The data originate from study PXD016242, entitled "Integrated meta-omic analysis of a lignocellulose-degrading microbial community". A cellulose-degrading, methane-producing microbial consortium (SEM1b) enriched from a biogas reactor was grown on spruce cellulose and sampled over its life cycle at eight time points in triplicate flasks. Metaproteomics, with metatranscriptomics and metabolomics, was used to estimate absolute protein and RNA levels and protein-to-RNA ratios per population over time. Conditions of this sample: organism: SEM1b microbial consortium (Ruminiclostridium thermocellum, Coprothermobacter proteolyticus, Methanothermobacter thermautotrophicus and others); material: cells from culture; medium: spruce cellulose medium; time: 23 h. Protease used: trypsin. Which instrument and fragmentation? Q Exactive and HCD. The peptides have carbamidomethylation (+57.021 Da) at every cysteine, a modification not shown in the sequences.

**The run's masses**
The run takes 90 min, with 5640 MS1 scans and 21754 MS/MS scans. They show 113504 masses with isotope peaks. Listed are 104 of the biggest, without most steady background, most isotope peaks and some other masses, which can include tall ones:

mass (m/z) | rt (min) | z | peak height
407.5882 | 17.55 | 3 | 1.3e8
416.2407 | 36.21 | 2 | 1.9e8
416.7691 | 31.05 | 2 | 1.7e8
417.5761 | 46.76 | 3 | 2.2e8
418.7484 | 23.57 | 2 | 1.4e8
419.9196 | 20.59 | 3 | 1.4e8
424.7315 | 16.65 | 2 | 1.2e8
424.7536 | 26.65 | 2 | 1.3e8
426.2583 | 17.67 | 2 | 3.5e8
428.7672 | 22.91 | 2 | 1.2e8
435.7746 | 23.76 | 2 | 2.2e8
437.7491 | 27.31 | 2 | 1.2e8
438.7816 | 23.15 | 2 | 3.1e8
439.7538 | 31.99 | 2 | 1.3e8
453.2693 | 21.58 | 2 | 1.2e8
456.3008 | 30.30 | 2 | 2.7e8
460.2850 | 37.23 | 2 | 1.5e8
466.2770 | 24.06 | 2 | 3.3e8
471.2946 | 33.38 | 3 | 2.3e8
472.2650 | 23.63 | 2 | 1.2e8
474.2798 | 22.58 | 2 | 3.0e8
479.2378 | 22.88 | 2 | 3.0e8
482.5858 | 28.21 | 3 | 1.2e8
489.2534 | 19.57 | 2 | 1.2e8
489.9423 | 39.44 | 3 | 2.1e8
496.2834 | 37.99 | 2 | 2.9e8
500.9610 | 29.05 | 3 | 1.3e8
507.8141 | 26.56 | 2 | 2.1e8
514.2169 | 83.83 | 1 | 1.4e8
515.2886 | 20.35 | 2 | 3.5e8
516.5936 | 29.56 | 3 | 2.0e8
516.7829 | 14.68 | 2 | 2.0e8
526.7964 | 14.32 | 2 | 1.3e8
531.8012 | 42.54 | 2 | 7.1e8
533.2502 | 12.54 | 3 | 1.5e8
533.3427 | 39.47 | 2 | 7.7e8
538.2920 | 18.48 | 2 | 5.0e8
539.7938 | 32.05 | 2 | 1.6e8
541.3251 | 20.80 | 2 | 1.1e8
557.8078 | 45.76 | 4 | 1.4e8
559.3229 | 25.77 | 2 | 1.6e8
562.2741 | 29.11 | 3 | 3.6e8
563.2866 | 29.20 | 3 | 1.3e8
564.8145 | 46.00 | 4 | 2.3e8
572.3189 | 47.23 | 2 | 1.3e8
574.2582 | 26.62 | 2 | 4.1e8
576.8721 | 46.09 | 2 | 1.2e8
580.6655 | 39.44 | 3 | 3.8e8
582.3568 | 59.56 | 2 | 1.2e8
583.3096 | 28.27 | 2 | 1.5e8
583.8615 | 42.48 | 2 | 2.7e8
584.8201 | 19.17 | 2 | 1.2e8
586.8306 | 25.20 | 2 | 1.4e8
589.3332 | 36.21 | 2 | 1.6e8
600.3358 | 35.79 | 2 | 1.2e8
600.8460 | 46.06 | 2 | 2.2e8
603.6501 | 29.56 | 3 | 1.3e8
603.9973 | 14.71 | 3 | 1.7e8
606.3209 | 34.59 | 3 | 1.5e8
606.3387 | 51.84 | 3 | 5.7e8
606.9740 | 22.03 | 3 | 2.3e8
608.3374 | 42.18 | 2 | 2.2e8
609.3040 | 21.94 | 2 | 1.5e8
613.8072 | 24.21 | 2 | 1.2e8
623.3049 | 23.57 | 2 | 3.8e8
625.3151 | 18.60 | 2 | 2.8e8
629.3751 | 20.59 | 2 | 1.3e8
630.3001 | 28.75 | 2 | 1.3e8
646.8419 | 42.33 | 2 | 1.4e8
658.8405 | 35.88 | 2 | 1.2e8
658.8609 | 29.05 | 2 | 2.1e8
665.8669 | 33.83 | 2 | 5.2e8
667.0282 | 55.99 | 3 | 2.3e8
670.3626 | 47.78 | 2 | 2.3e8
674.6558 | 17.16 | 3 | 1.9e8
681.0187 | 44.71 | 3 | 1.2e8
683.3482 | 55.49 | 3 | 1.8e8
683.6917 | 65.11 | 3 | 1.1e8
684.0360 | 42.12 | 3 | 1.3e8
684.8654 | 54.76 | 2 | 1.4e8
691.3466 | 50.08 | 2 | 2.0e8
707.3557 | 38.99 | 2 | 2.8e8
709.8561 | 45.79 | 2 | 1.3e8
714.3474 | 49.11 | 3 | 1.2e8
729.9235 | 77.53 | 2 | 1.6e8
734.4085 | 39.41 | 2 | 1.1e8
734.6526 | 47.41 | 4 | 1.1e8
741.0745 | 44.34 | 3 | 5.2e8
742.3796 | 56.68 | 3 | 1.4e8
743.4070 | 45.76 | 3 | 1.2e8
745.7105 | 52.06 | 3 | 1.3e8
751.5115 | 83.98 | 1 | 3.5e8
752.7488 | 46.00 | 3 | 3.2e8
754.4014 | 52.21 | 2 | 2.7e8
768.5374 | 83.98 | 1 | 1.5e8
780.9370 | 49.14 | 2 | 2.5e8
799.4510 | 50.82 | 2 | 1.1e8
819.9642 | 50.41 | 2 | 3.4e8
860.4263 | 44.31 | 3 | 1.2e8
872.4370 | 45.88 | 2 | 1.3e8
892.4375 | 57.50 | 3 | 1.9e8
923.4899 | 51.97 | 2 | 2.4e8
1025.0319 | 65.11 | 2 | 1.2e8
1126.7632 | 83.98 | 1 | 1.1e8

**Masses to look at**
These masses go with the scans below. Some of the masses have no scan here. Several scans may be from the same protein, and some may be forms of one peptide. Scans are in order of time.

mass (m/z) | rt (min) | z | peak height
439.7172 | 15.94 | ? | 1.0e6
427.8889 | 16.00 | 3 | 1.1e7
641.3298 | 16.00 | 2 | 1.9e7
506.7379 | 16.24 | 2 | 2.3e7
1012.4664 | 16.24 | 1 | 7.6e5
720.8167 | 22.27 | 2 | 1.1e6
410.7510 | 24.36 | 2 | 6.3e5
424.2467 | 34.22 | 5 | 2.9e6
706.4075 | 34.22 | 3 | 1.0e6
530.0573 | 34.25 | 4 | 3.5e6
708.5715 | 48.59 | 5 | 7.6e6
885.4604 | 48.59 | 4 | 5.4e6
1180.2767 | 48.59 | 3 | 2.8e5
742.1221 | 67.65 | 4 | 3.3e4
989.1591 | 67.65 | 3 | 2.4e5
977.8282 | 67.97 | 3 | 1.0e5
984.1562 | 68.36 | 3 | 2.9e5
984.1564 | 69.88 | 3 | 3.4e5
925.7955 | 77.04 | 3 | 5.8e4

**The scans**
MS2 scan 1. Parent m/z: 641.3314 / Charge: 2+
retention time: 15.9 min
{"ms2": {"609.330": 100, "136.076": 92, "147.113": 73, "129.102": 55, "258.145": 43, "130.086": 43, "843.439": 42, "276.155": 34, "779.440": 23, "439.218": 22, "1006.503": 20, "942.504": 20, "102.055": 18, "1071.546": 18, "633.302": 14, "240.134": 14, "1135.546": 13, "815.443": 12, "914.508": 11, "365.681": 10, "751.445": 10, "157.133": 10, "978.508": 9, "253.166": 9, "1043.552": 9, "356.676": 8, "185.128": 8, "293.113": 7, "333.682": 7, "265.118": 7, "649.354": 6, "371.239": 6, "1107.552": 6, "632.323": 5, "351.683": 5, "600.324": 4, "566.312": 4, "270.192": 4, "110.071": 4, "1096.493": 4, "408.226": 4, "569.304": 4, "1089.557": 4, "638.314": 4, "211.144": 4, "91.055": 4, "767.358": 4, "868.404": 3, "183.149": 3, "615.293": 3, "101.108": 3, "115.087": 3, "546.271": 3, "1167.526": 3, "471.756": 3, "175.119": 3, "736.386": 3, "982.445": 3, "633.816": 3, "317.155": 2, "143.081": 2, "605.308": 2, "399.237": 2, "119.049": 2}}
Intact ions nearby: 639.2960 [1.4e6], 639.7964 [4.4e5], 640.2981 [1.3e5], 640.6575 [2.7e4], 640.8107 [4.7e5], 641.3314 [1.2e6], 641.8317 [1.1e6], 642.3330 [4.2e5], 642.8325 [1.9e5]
Assigned peaks: y1 at 147.11 | y2 at 276.16 | y3 at 439.22 | y5 at 649.35 | y6 at 736.39 | b2 at 270.19 | b3 at 399.24 | b4 at 546.27 | b5 at 633.30 | b5^2 at 317.16 | b6^2 at 365.68 | b7 at 843.44 | b8 at 1006.50 | b9 at 1135.55 | y1-18 at 129.10 | y1-17 at 130.09 | y2-18 at 258.15 | b2-17 at 253.17 | b5-64 at 569.30 | b5-18 at 615.29 | b6-18^2 at 356.68 | b7-64 at 779.44 | b8-64 at 942.50 | b9-64 at 1071.55 | a3 at 371.24 | a5 at 605.31 | a7 at 815.44 | a8 at 978.51 | a9 at 1107.55 | parent-64^2 at 609.33 | parent-18^2 at 632.32 | internal PL-28 at 183.15 | internal PL at 211.14 | internal YE-28 at 265.12 | internal YE at 293.11 | immonium K at 101.11 | immonium E at 102.06 | immonium Y at 136.08
Proposed sequence: LREM[+15.9949]SPLYEK
Confidence: firm, 99%
Source protein: Cysteine desulfurase IscS (iscS, A3DDC6, Acetivibrio thermocellus)

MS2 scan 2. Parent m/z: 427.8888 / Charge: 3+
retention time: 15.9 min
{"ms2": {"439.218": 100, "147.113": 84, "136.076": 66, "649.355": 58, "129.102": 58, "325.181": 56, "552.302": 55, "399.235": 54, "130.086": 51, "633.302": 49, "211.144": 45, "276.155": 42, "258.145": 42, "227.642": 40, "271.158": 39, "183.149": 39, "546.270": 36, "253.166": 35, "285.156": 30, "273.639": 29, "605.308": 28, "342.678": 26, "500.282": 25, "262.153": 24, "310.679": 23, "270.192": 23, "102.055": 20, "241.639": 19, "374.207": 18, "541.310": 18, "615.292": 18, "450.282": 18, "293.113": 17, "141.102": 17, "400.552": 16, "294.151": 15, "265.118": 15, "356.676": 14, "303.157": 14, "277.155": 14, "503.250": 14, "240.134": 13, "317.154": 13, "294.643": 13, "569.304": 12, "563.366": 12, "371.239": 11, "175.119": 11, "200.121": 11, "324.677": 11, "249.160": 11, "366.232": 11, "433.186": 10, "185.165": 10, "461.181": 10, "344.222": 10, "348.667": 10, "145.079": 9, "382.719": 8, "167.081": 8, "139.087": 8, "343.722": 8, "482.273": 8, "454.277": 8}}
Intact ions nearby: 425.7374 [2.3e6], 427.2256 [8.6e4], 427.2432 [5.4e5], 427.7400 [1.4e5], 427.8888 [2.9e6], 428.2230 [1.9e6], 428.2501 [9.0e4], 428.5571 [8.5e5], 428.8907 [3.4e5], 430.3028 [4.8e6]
Same neutral mass as scan 1, in a different charge state and at about the same time. The peaks in common include that scan's b3, b4, b5, b5^2, y1, y2, y3 and y5.
Assigned peaks: y1 at 147.11 | y2 at 276.16 | y3 at 439.22 | y4 at 552.30 | y5 at 649.36 | y5^2 at 325.18 | b2 at 270.19 | b3 at 399.24 | b3^2 at 200.12 | b4 at 546.27 | b4^2 at 273.64 | b5 at 633.30 | b5^2 at 317.15 | y1-18 at 129.10 | y1-17 at 130.09 | y2-18 at 258.15 | b2-17 at 253.17 | b4-64 at 482.27 | b5-64 at 569.30 | b5-18 at 615.29 | b6-18^2 at 356.68 | a3 at 371.24 | a5 at 605.31 | internal PL-28 at 183.15 | internal PL at 211.14 | internal LY-28 at 249.16 | internal YE-28 at 265.12 | internal LY at 277.16 | internal YE at 293.11 | internal PLY at 374.21 | internal REM[+15.9949] at 433.19 | internal PLYE at 503.25 | immonium E at 102.06 | immonium Y at 136.08
Proposed sequence: LREM[+15.9949]SPLYEK
Confidence: firm, 99%
Source protein: Cysteine desulfurase IscS (iscS, A3DDC6, Acetivibrio thermocellus)

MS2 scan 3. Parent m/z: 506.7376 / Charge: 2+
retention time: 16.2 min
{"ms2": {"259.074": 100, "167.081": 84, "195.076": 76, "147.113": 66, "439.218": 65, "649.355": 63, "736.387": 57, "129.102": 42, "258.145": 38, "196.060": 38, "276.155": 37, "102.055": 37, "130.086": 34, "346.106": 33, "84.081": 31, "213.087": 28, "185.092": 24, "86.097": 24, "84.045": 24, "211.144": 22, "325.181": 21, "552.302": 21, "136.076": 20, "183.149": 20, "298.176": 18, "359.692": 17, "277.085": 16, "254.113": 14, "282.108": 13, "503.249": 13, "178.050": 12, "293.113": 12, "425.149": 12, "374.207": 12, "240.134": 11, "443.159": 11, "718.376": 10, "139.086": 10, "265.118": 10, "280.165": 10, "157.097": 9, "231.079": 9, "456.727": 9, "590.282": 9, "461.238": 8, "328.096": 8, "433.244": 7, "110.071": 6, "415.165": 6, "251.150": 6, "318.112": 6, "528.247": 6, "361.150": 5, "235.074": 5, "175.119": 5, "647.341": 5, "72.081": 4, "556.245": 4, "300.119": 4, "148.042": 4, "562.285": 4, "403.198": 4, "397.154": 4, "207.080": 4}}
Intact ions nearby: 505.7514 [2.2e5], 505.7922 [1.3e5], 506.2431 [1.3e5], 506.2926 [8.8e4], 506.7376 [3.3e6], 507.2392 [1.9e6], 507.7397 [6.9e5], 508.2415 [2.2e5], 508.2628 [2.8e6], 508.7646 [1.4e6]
Compared with scan 2, the neutral mass is about 269.18 Da lighter. Shared peaks include that scan's y1, y2, y3, y4, y5 and y5^2. Moved by the same mass: that scan's b4 to 277.09 (b2 here).
Assigned peaks: y1 at 147.11 | y2 at 276.16 | y3 at 439.22 | y4 at 552.30 | y5 at 649.36 | y5^2 at 325.18 | y6 at 736.39 | b2 at 277.09 | y1-18 at 129.10 | y1-17 at 130.09 | y2-18 at 258.15 | y6-18 at 718.38 | y6-18^2 at 359.69 | b2-64 at 213.09 | b2-18 at 259.07 | b3-64 at 300.12 | b3-18 at 346.11 | b4-18 at 443.16 | b5-18 at 556.25 | a1 at 102.06 | internal SP-28 at 157.10 | internal SP-18 at 167.08 | internal PL-28 at 183.15 | internal SP at 185.09 | internal M[+15.9949]S-28 at 207.08 | internal PL at 211.14 | internal M[+15.9949]S at 235.07 | internal YE-28 at 265.12 | internal SPL-18 at 280.17 | internal YE at 293.11 | internal SPL at 298.18 | internal PLY at 374.21 | internal SPLY at 461.24 | internal PLYE at 503.25 | immonium E-18 at 84.05 | immonium K-17 at 84.08 | immonium L/I at 86.10 | immonium Y at 136.08
Proposed sequence: EM[+15.9949]SPLYEK
Confidence: firm, 99%
Source protein: Cysteine desulfurase IscS (iscS, A3DDC6, Acetivibrio thermocellus)

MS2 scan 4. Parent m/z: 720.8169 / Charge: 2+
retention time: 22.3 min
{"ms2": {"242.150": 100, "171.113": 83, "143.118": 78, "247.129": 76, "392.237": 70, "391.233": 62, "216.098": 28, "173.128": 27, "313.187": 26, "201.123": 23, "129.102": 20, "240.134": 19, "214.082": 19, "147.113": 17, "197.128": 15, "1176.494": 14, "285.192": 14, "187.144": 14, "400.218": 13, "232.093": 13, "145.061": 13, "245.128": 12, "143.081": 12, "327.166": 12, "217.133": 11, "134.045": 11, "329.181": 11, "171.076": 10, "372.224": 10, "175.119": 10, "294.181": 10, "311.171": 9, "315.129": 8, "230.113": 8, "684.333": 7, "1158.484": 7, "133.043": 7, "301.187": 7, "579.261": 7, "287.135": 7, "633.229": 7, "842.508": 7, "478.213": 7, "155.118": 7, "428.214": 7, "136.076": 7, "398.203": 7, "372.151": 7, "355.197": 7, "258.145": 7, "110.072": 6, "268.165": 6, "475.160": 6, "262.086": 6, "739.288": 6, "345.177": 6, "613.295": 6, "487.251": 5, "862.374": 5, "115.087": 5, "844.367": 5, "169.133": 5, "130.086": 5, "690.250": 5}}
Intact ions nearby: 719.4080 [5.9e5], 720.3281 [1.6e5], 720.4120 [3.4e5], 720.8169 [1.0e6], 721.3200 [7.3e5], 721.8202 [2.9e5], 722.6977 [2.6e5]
Assigned peaks: y1 at 134.05 | y2 at 247.13 | y5 at 478.21 | y6 at 579.26 | y7 at 739.29 | b2 at 171.11 | b3 at 242.15 | b4 at 313.19 | b5 at 400.22 | b6 at 487.25 | b10 at 862.37 | b8-18 at 613.30 | b9-18 at 684.33 | b10-18 at 844.37 | b14-18 at 1176.49 | a2 at 143.12 | a4 at 285.19 | a5 at 372.22 | internal AA-28 at 115.09 | internal AA at 143.08 | internal SG at 145.06 | internal SL-28 at 173.13 | internal SL at 201.12 | internal SSG-18 at 214.08 | internal GSA at 216.10 | internal AAS at 230.11 | internal SSG at 232.09 | internal GSL-18 at 240.13 | internal GSL at 258.15 | internal CT at 262.09 | internal SGSL at 345.18 | immonium C(cam) at 133.04
Proposed sequence: GIAASSGSACTSGSLD
Confidence: firm, 99%
Source protein: Cysteine desulfurase IscS (iscS, A3DDC6, Acetivibrio thermocellus)

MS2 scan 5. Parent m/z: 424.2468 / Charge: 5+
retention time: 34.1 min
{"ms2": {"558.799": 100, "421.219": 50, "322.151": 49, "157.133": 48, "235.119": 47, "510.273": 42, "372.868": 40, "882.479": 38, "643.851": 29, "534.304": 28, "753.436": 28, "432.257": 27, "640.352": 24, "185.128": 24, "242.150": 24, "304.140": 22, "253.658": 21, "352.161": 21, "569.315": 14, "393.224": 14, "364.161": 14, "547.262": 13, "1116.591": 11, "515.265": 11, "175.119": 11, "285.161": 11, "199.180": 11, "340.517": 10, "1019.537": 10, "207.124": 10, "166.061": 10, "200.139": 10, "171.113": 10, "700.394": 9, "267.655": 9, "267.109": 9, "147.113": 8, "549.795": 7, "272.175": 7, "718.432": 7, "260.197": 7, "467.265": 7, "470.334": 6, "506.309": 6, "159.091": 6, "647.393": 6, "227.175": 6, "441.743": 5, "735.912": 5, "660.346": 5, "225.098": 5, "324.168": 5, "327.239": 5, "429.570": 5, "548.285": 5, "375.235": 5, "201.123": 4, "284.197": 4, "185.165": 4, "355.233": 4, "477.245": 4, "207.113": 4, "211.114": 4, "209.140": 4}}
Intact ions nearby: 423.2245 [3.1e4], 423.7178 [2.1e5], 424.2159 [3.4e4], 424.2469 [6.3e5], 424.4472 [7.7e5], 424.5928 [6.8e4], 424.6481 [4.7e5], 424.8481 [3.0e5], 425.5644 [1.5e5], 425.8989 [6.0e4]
Assigned peaks: y1 at 175.12 | y3 at 375.24 | y4 at 432.26 | y5 at 569.32 | y5^2 at 285.16 | y6 at 640.35 | y7 at 753.44 | y8 at 882.48 | y8^2 at 441.74 | y9 at 1019.54 | y9^2 at 510.27 | y9^3 at 340.52 | y10 at 1116.59 | y10^2 at 558.80 | y10^3 at 372.87 | y12^2 at 643.85 | y12^3 at 429.57 | y13^2 at 700.39 | y13^3 at 467.27 | y14^2 at 735.91 | b3 at 322.15 | b4 at 421.22 | b4^2 at 211.11 | b5 at 534.30 | b5^2 at 267.66 | b6 at 647.39 | y10-18^2 at 549.80 | b3-18 at 304.14 | a4 at 393.22 | a5 at 506.31 | internal LA-28 at 157.13 | internal IG at 171.11 | internal LA at 185.13 | internal LL-28 at 199.18 | internal SL at 201.12 | internal PH-28 at 207.12 | internal SH at 225.10 | internal LL at 227.18 | internal PH at 235.12 | internal AIG at 242.15 | internal HE at 267.11 | internal IGL at 284.20 | internal SHV at 324.17 | internal LAIG at 355.23 | internal PHE at 364.16 | internal LPHE at 477.25 | internal PHEIA at 548.29
Proposed sequence: PSHVLLAIGLPHEIAHGSLR
Confidence: firm, 99%
Source protein: Cysteine desulfurase IscS (iscS, A3DDC6, Acetivibrio thermocellus)

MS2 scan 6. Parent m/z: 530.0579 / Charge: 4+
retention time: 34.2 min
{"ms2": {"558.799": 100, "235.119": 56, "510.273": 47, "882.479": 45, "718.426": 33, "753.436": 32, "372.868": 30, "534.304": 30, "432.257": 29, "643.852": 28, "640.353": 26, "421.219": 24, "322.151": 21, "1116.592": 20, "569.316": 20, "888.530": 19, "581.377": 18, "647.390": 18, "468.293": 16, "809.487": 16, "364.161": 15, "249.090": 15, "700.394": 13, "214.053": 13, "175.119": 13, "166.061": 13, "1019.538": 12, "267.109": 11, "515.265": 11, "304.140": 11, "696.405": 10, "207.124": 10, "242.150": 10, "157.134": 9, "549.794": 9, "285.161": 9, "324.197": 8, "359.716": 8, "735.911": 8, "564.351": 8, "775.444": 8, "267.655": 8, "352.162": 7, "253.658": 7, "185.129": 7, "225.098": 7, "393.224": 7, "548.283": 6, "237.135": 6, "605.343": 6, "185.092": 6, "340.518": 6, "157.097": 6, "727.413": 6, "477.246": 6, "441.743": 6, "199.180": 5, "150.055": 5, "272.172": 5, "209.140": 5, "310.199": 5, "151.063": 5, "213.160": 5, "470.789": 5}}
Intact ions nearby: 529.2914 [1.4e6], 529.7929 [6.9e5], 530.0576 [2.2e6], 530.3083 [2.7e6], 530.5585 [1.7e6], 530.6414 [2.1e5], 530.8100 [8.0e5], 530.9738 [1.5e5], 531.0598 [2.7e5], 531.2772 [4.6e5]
Same neutral mass as scan 5, in a different charge state and at about the same time. Shared peaks include scan 5's y9^2, y9^3, y10, y10^2, y10^3, y12^2, y13^2 and y14^2.
Assigned peaks: y1 at 175.12 | y4 at 432.26 | y5 at 569.32 | y5^2 at 285.16 | y6 at 640.35 | y7 at 753.44 | y8 at 882.48 | y8^2 at 441.74 | y9 at 1019.54 | y9^2 at 510.27 | y9^3 at 340.52 | y10 at 1116.59 | y10^2 at 558.80 | y10^3 at 372.87 | y12^2 at 643.85 | y13^2 at 700.39 | y14^2 at 735.91 | b2 at 185.09 | b3 at 322.15 | b4 at 421.22 | b5 at 534.30 | b5^2 at 267.66 | b6 at 647.39 | b6^2 at 324.20 | b7 at 718.43 | b7^2 at 359.72 | b9 at 888.53 | y10-18^2 at 549.79 | b3-18 at 304.14 | a2 at 157.10 | a4 at 393.22 | internal LA-28 at 157.13 | internal LA at 185.13 | internal PH-28 at 207.12 | internal HV-28 at 209.14 | internal VL at 213.16 | internal SH at 225.10 | internal PH at 235.12 | internal HV at 237.14 | internal AIG at 242.15 | internal HE at 267.11 | internal PHE at 364.16 | internal LPHE at 477.25 | internal PHEIA at 548.28
Proposed sequence: PSHVLLAIGLPHEIAHGSLR
Confidence: firm, 99%
Source protein: Cysteine desulfurase IscS (iscS, A3DDC6, Acetivibrio thermocellus)

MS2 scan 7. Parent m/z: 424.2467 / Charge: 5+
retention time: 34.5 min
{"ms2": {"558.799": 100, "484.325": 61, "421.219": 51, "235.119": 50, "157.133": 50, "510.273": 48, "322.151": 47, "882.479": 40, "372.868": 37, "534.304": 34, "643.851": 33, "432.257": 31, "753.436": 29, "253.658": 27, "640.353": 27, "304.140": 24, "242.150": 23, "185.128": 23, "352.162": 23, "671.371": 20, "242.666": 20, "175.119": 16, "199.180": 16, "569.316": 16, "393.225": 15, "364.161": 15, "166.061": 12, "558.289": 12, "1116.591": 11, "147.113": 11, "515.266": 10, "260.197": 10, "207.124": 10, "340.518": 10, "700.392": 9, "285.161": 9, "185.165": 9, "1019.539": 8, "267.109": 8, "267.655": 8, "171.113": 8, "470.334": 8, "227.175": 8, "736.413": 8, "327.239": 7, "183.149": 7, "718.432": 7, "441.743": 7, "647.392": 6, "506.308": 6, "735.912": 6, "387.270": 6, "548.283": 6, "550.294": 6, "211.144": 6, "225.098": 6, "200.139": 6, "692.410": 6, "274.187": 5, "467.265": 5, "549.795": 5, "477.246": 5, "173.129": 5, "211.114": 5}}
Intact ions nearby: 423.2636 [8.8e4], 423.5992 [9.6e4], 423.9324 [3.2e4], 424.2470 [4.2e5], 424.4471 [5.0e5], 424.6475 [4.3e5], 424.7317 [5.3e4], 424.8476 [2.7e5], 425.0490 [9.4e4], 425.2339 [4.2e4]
The same precursor as scan 5 and at about the same time. Recurring here: that scan's y9^3, y10, y10^2, y10^3, y12^2, y13^2, y13^3 and y14^2.
Assigned peaks: y1 at 175.12 | y4 at 432.26 | y5 at 569.32 | y5^2 at 285.16 | y6 at 640.35 | y7 at 753.44 | y8 at 882.48 | y8^2 at 441.74 | y9 at 1019.54 | y9^2 at 510.27 | y9^3 at 340.52 | y10 at 1116.59 | y10^2 at 558.80 | y10^3 at 372.87 | y12^2 at 643.85 | y13^2 at 700.39 | y13^3 at 467.27 | y14^2 at 735.91 | b3 at 322.15 | b4 at 421.22 | b4^2 at 211.11 | b5 at 534.30 | b5^2 at 267.66 | b6 at 647.39 | y7-17 at 736.41 | y10-18^2 at 549.80 | b3-18 at 304.14 | a4 at 393.23 | a5 at 506.31 | internal LA-28 at 157.13 | internal IG at 171.11 | internal LP-28 at 183.15 | internal LA at 185.13 | internal LL-28 at 199.18 | internal PH-28 at 207.12 | internal LP at 211.14 | internal SH at 225.10 | internal LL at 227.18 | internal PH at 235.12 | internal AIG at 242.15 | internal HE at 267.11 | internal PHE at 364.16 | internal LPHE at 477.25 | internal PHEIA at 548.28 | y10-18^2 iso1 at 550.29
Proposed sequence: PSHVLLAIGLPHEIAHGSLR
Confidence: firm, 99%
Source protein: Cysteine desulfurase IscS (iscS, A3DDC6, Acetivibrio thermocellus)

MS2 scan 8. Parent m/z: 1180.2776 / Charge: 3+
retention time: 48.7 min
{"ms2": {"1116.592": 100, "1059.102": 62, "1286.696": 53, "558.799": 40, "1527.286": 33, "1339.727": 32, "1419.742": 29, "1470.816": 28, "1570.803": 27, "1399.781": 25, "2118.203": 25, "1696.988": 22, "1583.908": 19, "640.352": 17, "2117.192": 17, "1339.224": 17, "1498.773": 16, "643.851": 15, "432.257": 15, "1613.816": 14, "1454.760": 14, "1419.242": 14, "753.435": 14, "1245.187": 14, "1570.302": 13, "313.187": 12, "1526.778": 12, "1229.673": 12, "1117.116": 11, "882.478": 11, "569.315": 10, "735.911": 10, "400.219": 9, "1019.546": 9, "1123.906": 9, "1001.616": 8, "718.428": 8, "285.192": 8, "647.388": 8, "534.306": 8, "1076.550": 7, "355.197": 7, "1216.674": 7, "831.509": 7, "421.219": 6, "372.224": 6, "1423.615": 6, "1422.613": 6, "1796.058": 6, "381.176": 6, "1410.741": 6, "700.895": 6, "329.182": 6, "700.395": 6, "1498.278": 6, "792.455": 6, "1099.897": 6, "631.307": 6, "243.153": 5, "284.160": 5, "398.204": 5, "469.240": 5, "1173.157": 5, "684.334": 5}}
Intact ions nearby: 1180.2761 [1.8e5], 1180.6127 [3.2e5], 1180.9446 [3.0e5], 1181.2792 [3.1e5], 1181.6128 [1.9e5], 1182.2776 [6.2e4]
Compared with scan 6, the neutral mass is about 1421.61 Da heavier. The peaks in common include scan 6's y7, y8, y9, y10, y10^2, y12^2, y13^2 and y14^2.
Assigned peaks: y4 at 432.26 | y5 at 569.32 | y6 at 640.35 | y7 at 753.44 | y8 at 882.48 | y9 at 1019.55 | y10 at 1116.59 | y10^2 at 558.80 | y11 at 1229.67 | y12 at 1286.70 | y12^2 at 643.85 | y13 at 1399.78 | y13^2 at 700.40 | y14 at 1470.82 | y14^2 at 735.91 | y15 at 1583.91 | y15^2 at 792.46 | y16 at 1696.99 | y17 at 1796.06 | y20 at 2117.19 | y20^2 at 1059.10 | y22^2 at 1173.16 | y23^2 at 1216.67 | y24^2 at 1245.19 | y26^2 at 1339.22 | y27^2 at 1419.24 | y28^2 at 1454.76 | y29^2 at 1498.28 | y30^2 at 1526.78 | y31^2 at 1570.30 | y32^2 at 1613.82 | y33^3 at 1099.90 | b4 at 313.19 | b5 at 400.22 | b8 at 631.31 | b16 at 1422.61 | b6-18 at 469.24 | b9-18 at 684.33 | a4 at 285.19 | a5 at 372.22 | internal PSHV at 421.22 | internal PSHVL at 534.31 | internal PSHVLL at 647.39 | y13^2 iso1 at 700.90 | y26^2 iso1 at 1339.73 | y27^2 iso1 at 1419.74 | b16 iso1 at 1423.62 | y29^2 iso1 at 1498.77 | y30^2 iso1 at 1527.29 | y31^2 iso1 at 1570.80 | y20 iso1 at 2118.20
Proposed sequence: GIAASSGSACTSGSLDPSHVLLAIGLPHEIAHGSLR
Confidence: firm, 99%
Source protein: Cysteine desulfurase IscS (iscS, A3DDC6, Acetivibrio thermocellus)

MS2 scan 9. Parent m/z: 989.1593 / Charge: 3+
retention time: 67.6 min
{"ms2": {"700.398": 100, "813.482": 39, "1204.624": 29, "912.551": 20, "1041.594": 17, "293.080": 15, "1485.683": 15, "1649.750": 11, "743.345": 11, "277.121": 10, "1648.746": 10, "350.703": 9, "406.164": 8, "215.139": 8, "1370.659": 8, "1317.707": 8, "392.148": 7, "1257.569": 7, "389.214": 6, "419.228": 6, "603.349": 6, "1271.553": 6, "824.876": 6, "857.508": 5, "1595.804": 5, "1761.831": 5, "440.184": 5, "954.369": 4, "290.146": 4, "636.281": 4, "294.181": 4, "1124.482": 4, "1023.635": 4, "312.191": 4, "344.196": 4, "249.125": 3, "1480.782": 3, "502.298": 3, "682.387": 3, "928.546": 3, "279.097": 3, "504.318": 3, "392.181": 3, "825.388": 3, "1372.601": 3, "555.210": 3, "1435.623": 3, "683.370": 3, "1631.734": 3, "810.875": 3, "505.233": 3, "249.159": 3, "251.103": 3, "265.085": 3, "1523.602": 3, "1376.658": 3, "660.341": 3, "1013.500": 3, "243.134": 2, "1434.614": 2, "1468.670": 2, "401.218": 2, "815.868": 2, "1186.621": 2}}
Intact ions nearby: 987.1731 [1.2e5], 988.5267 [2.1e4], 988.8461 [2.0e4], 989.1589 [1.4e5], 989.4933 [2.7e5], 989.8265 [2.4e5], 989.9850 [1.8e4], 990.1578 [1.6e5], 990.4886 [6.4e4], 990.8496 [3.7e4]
Assigned peaks: y2 at 290.15 | y3 at 389.21 | y4 at 502.30 | y5 at 603.35 | y6 at 700.40 | y6^2 at 350.70 | y7 at 813.48 | y8 at 912.55 | y9 at 1041.59 | y10 at 1204.62 | y11 at 1317.71 | y12 at 1480.78 | y13 at 1595.80 | b2 at 215.14 | b4 at 419.23 | b9 at 1013.50 | b11 at 1257.57 | b12 at 1370.66 | b13 at 1485.68 | b13^2 at 743.35 | b14 at 1648.75 | b14^2 at 824.88 | b15 at 1761.83 | y6-18 at 682.39 | y6-17 at 683.37 | y10-18 at 1186.62 | b3-18 at 344.20 | b4-18 at 401.22 | b13-17 at 1468.67 | b14-17 at 1631.73 | b14-18^2 at 815.87 | internal IE at 243.13 | internal TF at 249.13 | internal DY-28 at 251.10 | internal M[+31.9898]E-28 at 265.09 | internal LM[+31.9898] at 277.12 | internal DY at 279.10 | internal M[+31.9898]E at 293.08 | internal LPT-18 at 294.18 | internal LPT at 312.19 | internal M[+31.9898]EV at 392.15 | internal IDY at 392.18 | internal LM[+31.9898]E at 406.16 | internal YLM[+31.9898] at 440.18 | internal LM[+31.9898]EV at 505.23 | internal DYLM[+31.9898] at 555.21 | b14 iso1 at 1649.75
Proposed sequence: LTFGIENTHEDIDYLM[+31.9898]EVLPTIVDR
Confidence: good, 90%
Source protein: Cysteine desulfurase IscS (iscS, A3DDC6, Acetivibrio thermocellus)

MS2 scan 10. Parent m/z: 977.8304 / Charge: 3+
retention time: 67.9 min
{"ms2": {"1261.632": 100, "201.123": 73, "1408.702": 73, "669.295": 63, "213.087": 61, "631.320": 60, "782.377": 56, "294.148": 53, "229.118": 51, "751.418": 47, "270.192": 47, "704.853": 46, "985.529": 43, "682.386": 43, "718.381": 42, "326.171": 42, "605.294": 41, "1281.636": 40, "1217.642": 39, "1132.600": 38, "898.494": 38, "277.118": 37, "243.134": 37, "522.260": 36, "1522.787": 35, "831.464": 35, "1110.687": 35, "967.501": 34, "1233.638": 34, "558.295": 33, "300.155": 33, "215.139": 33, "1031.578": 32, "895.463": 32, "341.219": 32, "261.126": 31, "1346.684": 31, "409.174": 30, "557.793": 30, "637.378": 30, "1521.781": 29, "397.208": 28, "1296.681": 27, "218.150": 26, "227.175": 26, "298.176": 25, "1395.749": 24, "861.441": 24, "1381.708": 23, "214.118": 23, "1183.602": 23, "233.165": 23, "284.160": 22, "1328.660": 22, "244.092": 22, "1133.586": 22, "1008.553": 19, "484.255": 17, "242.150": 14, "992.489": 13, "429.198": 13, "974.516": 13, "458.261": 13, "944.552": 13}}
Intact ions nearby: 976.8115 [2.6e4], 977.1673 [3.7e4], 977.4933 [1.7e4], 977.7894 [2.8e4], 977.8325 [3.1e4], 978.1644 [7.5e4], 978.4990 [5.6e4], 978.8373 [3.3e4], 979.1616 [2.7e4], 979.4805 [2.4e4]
Assigned peaks: y2 at 294.15 | y3 at 409.17 | y4 at 522.26 | y5 at 669.30 | y6 at 782.38 | y7 at 895.46 | y8 at 1008.55 | y11 at 1281.64 | b2 at 270.19 | b6 at 637.38 | b7 at 751.42 | b8 at 898.49 | b9 at 985.53 | b10 at 1132.60 | b11 at 1261.63 | b11^2 at 631.32 | b12 at 1408.70 | b12^2 at 704.85 | b13 at 1521.78 | y2-17 at 277.12 | y4-64 at 458.26 | y5-64 at 605.29 | y6-64 at 718.38 | y7-64 at 831.46 | y8-64 at 944.55 | y9-64 at 1031.58 | y11-64 at 1217.64 | y12-64 at 1346.68 | b9-18 at 967.50 | b9-18^2 at 484.26 | b10-18^2 at 557.79 | a11 at 1233.64 | internal SL at 201.12 | internal NV at 214.12 | internal IE-28 at 215.14 | internal LL at 227.18 | internal LD at 229.12 | internal IE at 243.13 | internal LM[+15.9949] at 261.13 | internal IEG at 300.16 | internal IEGE at 429.20 | b10-18^2 iso1 at 558.30 | b13 iso1 at 1522.79
Proposed sequence: RLPGNVNFSFEFIEGESLLLM[+15.9949]LDM[+15.9949]K
Confidence: firm, 99%
Source protein: Cysteine desulfurase IscS (iscS, A3DDC6, Acetivibrio thermocellus)

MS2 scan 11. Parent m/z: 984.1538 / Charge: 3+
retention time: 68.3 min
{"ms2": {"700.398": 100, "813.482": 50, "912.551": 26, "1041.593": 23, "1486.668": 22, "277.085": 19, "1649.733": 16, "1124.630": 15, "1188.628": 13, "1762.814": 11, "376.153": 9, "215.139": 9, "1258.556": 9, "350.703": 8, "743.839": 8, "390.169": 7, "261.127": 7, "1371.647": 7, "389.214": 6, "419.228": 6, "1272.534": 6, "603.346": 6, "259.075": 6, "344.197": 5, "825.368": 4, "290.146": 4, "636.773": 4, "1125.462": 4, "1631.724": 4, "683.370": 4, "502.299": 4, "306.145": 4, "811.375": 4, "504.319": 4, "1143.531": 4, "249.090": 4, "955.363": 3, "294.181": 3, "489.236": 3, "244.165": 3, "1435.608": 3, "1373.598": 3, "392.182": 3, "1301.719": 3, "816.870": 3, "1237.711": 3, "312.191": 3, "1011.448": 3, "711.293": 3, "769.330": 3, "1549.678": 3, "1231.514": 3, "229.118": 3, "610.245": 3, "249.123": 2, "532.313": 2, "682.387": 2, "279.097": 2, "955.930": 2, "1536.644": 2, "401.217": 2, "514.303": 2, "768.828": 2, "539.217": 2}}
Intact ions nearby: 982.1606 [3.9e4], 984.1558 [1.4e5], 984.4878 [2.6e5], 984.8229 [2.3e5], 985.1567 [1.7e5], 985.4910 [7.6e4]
Relative to scan 9, the neutral mass is about 15.02 Da lighter. The peaks in common include scan 9's y3, y4, y5, y6, y6^2, y7, y8 and y9.
Assigned peaks: y2 at 290.15 | y3 at 389.21 | y4 at 502.30 | y5 at 603.35 | y6 at 700.40 | y6^2 at 350.70 | y7 at 813.48 | y8 at 912.55 | y9 at 1041.59 | y10 at 1188.63 | y11 at 1301.72 | b2 at 215.14 | b4 at 419.23 | b5 at 532.31 | b10 at 1143.53 | b11 at 1258.56 | b12 at 1371.65 | b13 at 1486.67 | b13^2 at 743.84 | b14 at 1649.73 | b14^2 at 825.37 | b15 at 1762.81 | y6-18 at 682.39 | y6-17 at 683.37 | y10-64 at 1124.63 | y11-64 at 1237.71 | b3-18 at 344.20 | b4-18 at 401.22 | b5-18 at 514.30 | b14-18 at 1631.72 | a5 at 504.32 | internal DI at 229.12 | internal M[+15.9949]E-28 at 249.09 | internal TF at 249.12 | internal M[+15.9949]E-18 at 259.08 | internal LM[+15.9949] at 261.13 | internal M[+15.9949]E at 277.09 | internal DY at 279.10 | internal LPT-18 at 294.18 | internal TFG at 306.15 | internal LPT at 312.19 | internal M[+15.9949]EV at 376.15 | internal LM[+15.9949]E at 390.17 | internal IDY at 392.18 | internal LM[+15.9949]EV at 489.24 | internal DYLM[+15.9949] at 539.22
Proposed sequence: LTFGIEN[+0.9840]THEDIDYLM[+15.9949]EVLPTIVDR
Confidence: good, 90%
Source protein: Cysteine desulfurase IscS (iscS, A3DDC6, Acetivibrio thermocellus)

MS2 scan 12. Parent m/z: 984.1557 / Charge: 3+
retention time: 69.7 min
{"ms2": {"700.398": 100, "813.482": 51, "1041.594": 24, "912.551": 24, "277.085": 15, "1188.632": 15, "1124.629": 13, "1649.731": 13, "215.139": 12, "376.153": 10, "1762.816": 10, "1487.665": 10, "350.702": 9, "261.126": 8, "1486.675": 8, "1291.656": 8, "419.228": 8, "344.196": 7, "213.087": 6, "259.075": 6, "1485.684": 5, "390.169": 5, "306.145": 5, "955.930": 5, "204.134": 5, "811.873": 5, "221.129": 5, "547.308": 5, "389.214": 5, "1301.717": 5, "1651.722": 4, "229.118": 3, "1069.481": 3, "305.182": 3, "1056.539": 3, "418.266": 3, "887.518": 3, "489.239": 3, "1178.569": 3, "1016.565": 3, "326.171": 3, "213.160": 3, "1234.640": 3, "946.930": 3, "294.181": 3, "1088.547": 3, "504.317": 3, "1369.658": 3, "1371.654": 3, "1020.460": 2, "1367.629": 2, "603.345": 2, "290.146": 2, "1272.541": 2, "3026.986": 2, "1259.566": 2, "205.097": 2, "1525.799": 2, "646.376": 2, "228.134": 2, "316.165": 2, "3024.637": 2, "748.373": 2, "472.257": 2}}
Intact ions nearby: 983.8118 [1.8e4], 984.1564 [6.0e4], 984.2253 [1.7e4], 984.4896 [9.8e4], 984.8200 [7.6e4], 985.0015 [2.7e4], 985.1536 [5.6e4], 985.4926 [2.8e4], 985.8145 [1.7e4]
The same precursor as scan 11. Recurring here: that scan's y5, y6, y6^2, y7, y8, y9, y10 and y11.
Assigned peaks: y2 at 290.15 | y3 at 389.21 | y5 at 603.35 | y6 at 700.40 | y6^2 at 350.70 | y7 at 813.48 | y8 at 912.55 | y9 at 1041.59 | y10 at 1188.63 | y11 at 1301.72 | b2 at 215.14 | b4 at 419.23 | b12 at 1371.65 | b13 at 1486.68 | b14 at 1649.73 | b15 at 1762.82 | b18^2 at 1069.48 | y10-64 at 1124.63 | b3-18 at 344.20 | internal FG at 205.10 | internal VL at 213.16 | internal DI at 229.12 | internal M[+15.9949]E-18 at 259.08 | internal LM[+15.9949] at 261.13 | internal M[+15.9949]E at 277.09 | internal TFG at 306.15 | internal M[+15.9949]EV at 376.15 | internal LM[+15.9949]E at 390.17 | internal LM[+15.9949]EV at 489.24 | b13 iso1 at 1487.67
Proposed sequence: LTFGIEN[+0.9840]THEDIDYLM[+15.9949]EVLPTIVDR
Confidence: good, 85%
Alternatives: other, speculative, 15%
Source protein: Cysteine desulfurase IscS (iscS, A3DDC6, Acetivibrio thermocellus)

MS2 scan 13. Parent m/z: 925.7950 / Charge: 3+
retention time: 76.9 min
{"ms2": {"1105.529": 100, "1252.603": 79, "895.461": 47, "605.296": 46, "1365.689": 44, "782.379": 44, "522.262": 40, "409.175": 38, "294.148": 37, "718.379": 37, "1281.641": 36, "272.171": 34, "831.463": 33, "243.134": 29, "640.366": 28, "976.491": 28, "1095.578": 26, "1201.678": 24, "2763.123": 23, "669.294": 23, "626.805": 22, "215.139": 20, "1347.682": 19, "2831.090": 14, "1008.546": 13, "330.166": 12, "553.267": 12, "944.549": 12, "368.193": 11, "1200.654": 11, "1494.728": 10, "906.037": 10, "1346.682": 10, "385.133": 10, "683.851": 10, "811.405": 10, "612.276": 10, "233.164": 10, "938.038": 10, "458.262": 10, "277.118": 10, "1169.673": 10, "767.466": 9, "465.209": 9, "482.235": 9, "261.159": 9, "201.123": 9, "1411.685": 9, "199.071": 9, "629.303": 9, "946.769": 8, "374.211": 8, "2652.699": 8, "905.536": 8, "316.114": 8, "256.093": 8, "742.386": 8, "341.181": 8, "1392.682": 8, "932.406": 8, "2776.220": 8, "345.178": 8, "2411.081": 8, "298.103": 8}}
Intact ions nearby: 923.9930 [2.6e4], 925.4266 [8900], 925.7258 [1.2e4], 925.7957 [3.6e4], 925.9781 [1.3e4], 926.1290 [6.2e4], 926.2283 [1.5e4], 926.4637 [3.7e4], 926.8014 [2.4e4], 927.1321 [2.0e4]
Compared with scan 10, this peptide measures about 156.11 Da lighter. Recurring here: scan 10's y2, y3, y4, y5, y6, y7, y8 and y11. Moved by the same mass: that scan's b8 to 742.39 (b7 here), b10 to 976.49 (b9 here), b11 to 1105.53 (b10 here), b12 to 1252.60 (b11 here), b13 to 1365.69 (b12 here).
Assigned peaks: y2 at 294.15 | y3 at 409.18 | y4 at 522.26 | y5 at 669.29 | y6 at 782.38 | y7 at 895.46 | y8 at 1008.55 | y9 at 1095.58 | y11 at 1281.64 | b7 at 742.39 | b9 at 976.49 | b10 at 1105.53 | b11 at 1252.60 | b12 at 1365.69 | b13 at 1494.73 | y3-64 at 345.18 | y4-64 at 458.26 | y5-64 at 605.30 | y6-64 at 718.38 | y7-64 at 831.46 | y8-64 at 944.55 | y12-64 at 1346.68 | y12-18 at 1392.68 | b8-18 at 811.41 | b12-18 at 1347.68 | internal SL at 201.12 | internal IE-28 at 215.14 | internal FI-28 at 233.16 | internal IE at 243.13 | internal FI at 261.16 | internal FE at 277.12 | internal EGE-18 at 298.10 | internal EGE at 316.11 | internal ESL at 330.17 | internal PGNV at 368.19 | internal LLM[+15.9949] at 374.21 | internal PGNVN at 482.24 | internal PGNVNF at 629.30
Proposed sequence: LPGNVNFSFEFIEGESLLLM[+15.9949]LDM[+15.9949]K
Confidence: firm, 99%
Source protein: Cysteine desulfurase IscS (iscS, A3DDC6, Acetivibrio thermocellus)

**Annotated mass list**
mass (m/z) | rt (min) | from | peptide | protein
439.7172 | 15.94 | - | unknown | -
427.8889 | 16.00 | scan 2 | LREM[+15.9949]SPLYEK | iscS
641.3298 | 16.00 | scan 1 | LREM[+15.9949]SPLYEK | iscS
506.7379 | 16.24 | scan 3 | EM[+15.9949]SPLYEK | iscS
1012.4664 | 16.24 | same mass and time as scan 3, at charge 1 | EM[+15.9949]SPLYEK | iscS
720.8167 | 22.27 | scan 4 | GIAASSGSACTSGSLD | iscS
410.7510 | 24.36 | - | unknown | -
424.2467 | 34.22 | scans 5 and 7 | PSHVLLAIGLPHEIAHGSLR | iscS
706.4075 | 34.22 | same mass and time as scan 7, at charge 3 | PSHVLLAIGLPHEIAHGSLR | iscS
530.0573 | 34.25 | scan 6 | PSHVLLAIGLPHEIAHGSLR | iscS
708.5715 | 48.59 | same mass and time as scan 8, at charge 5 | GIAASSGSACTSGSLDPSHVLLAIGLPHEIAHGSLR | iscS
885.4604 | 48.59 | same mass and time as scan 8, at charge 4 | GIAASSGSACTSGSLDPSHVLLAIGLPHEIAHGSLR | iscS
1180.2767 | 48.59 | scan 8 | GIAASSGSACTSGSLDPSHVLLAIGLPHEIAHGSLR | iscS
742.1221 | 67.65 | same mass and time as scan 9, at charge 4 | LTFGIENTHEDIDYLM[+31.9898]EVLPTIVDR | iscS
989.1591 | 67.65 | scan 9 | LTFGIENTHEDIDYLM[+31.9898]EVLPTIVDR | iscS
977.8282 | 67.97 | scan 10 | RLPGNVNFSFEFIEGESLLLM[+15.9949]LDM[+15.9949]K | iscS
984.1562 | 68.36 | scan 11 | LTFGIEN[+0.9840]THEDIDYLM[+15.9949]EVLPTIVDR | iscS
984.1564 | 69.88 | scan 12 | LTFGIEN[+0.9840]THEDIDYLM[+15.9949]EVLPTIVDR | iscS
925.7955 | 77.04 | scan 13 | LPGNVNFSFEFIEGESLLLM[+15.9949]LDM[+15.9949]K | iscS

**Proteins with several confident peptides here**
- Scans 1, 2, 3, 4, 5, 6, 7, 8, 9, 10, 11, 12 and 13: 8 peptides of Cysteine desulfurase IscS (iscS, A3DDC6, Acetivibrio thermocellus). These scans cover residues 294-389 of its 394 residues.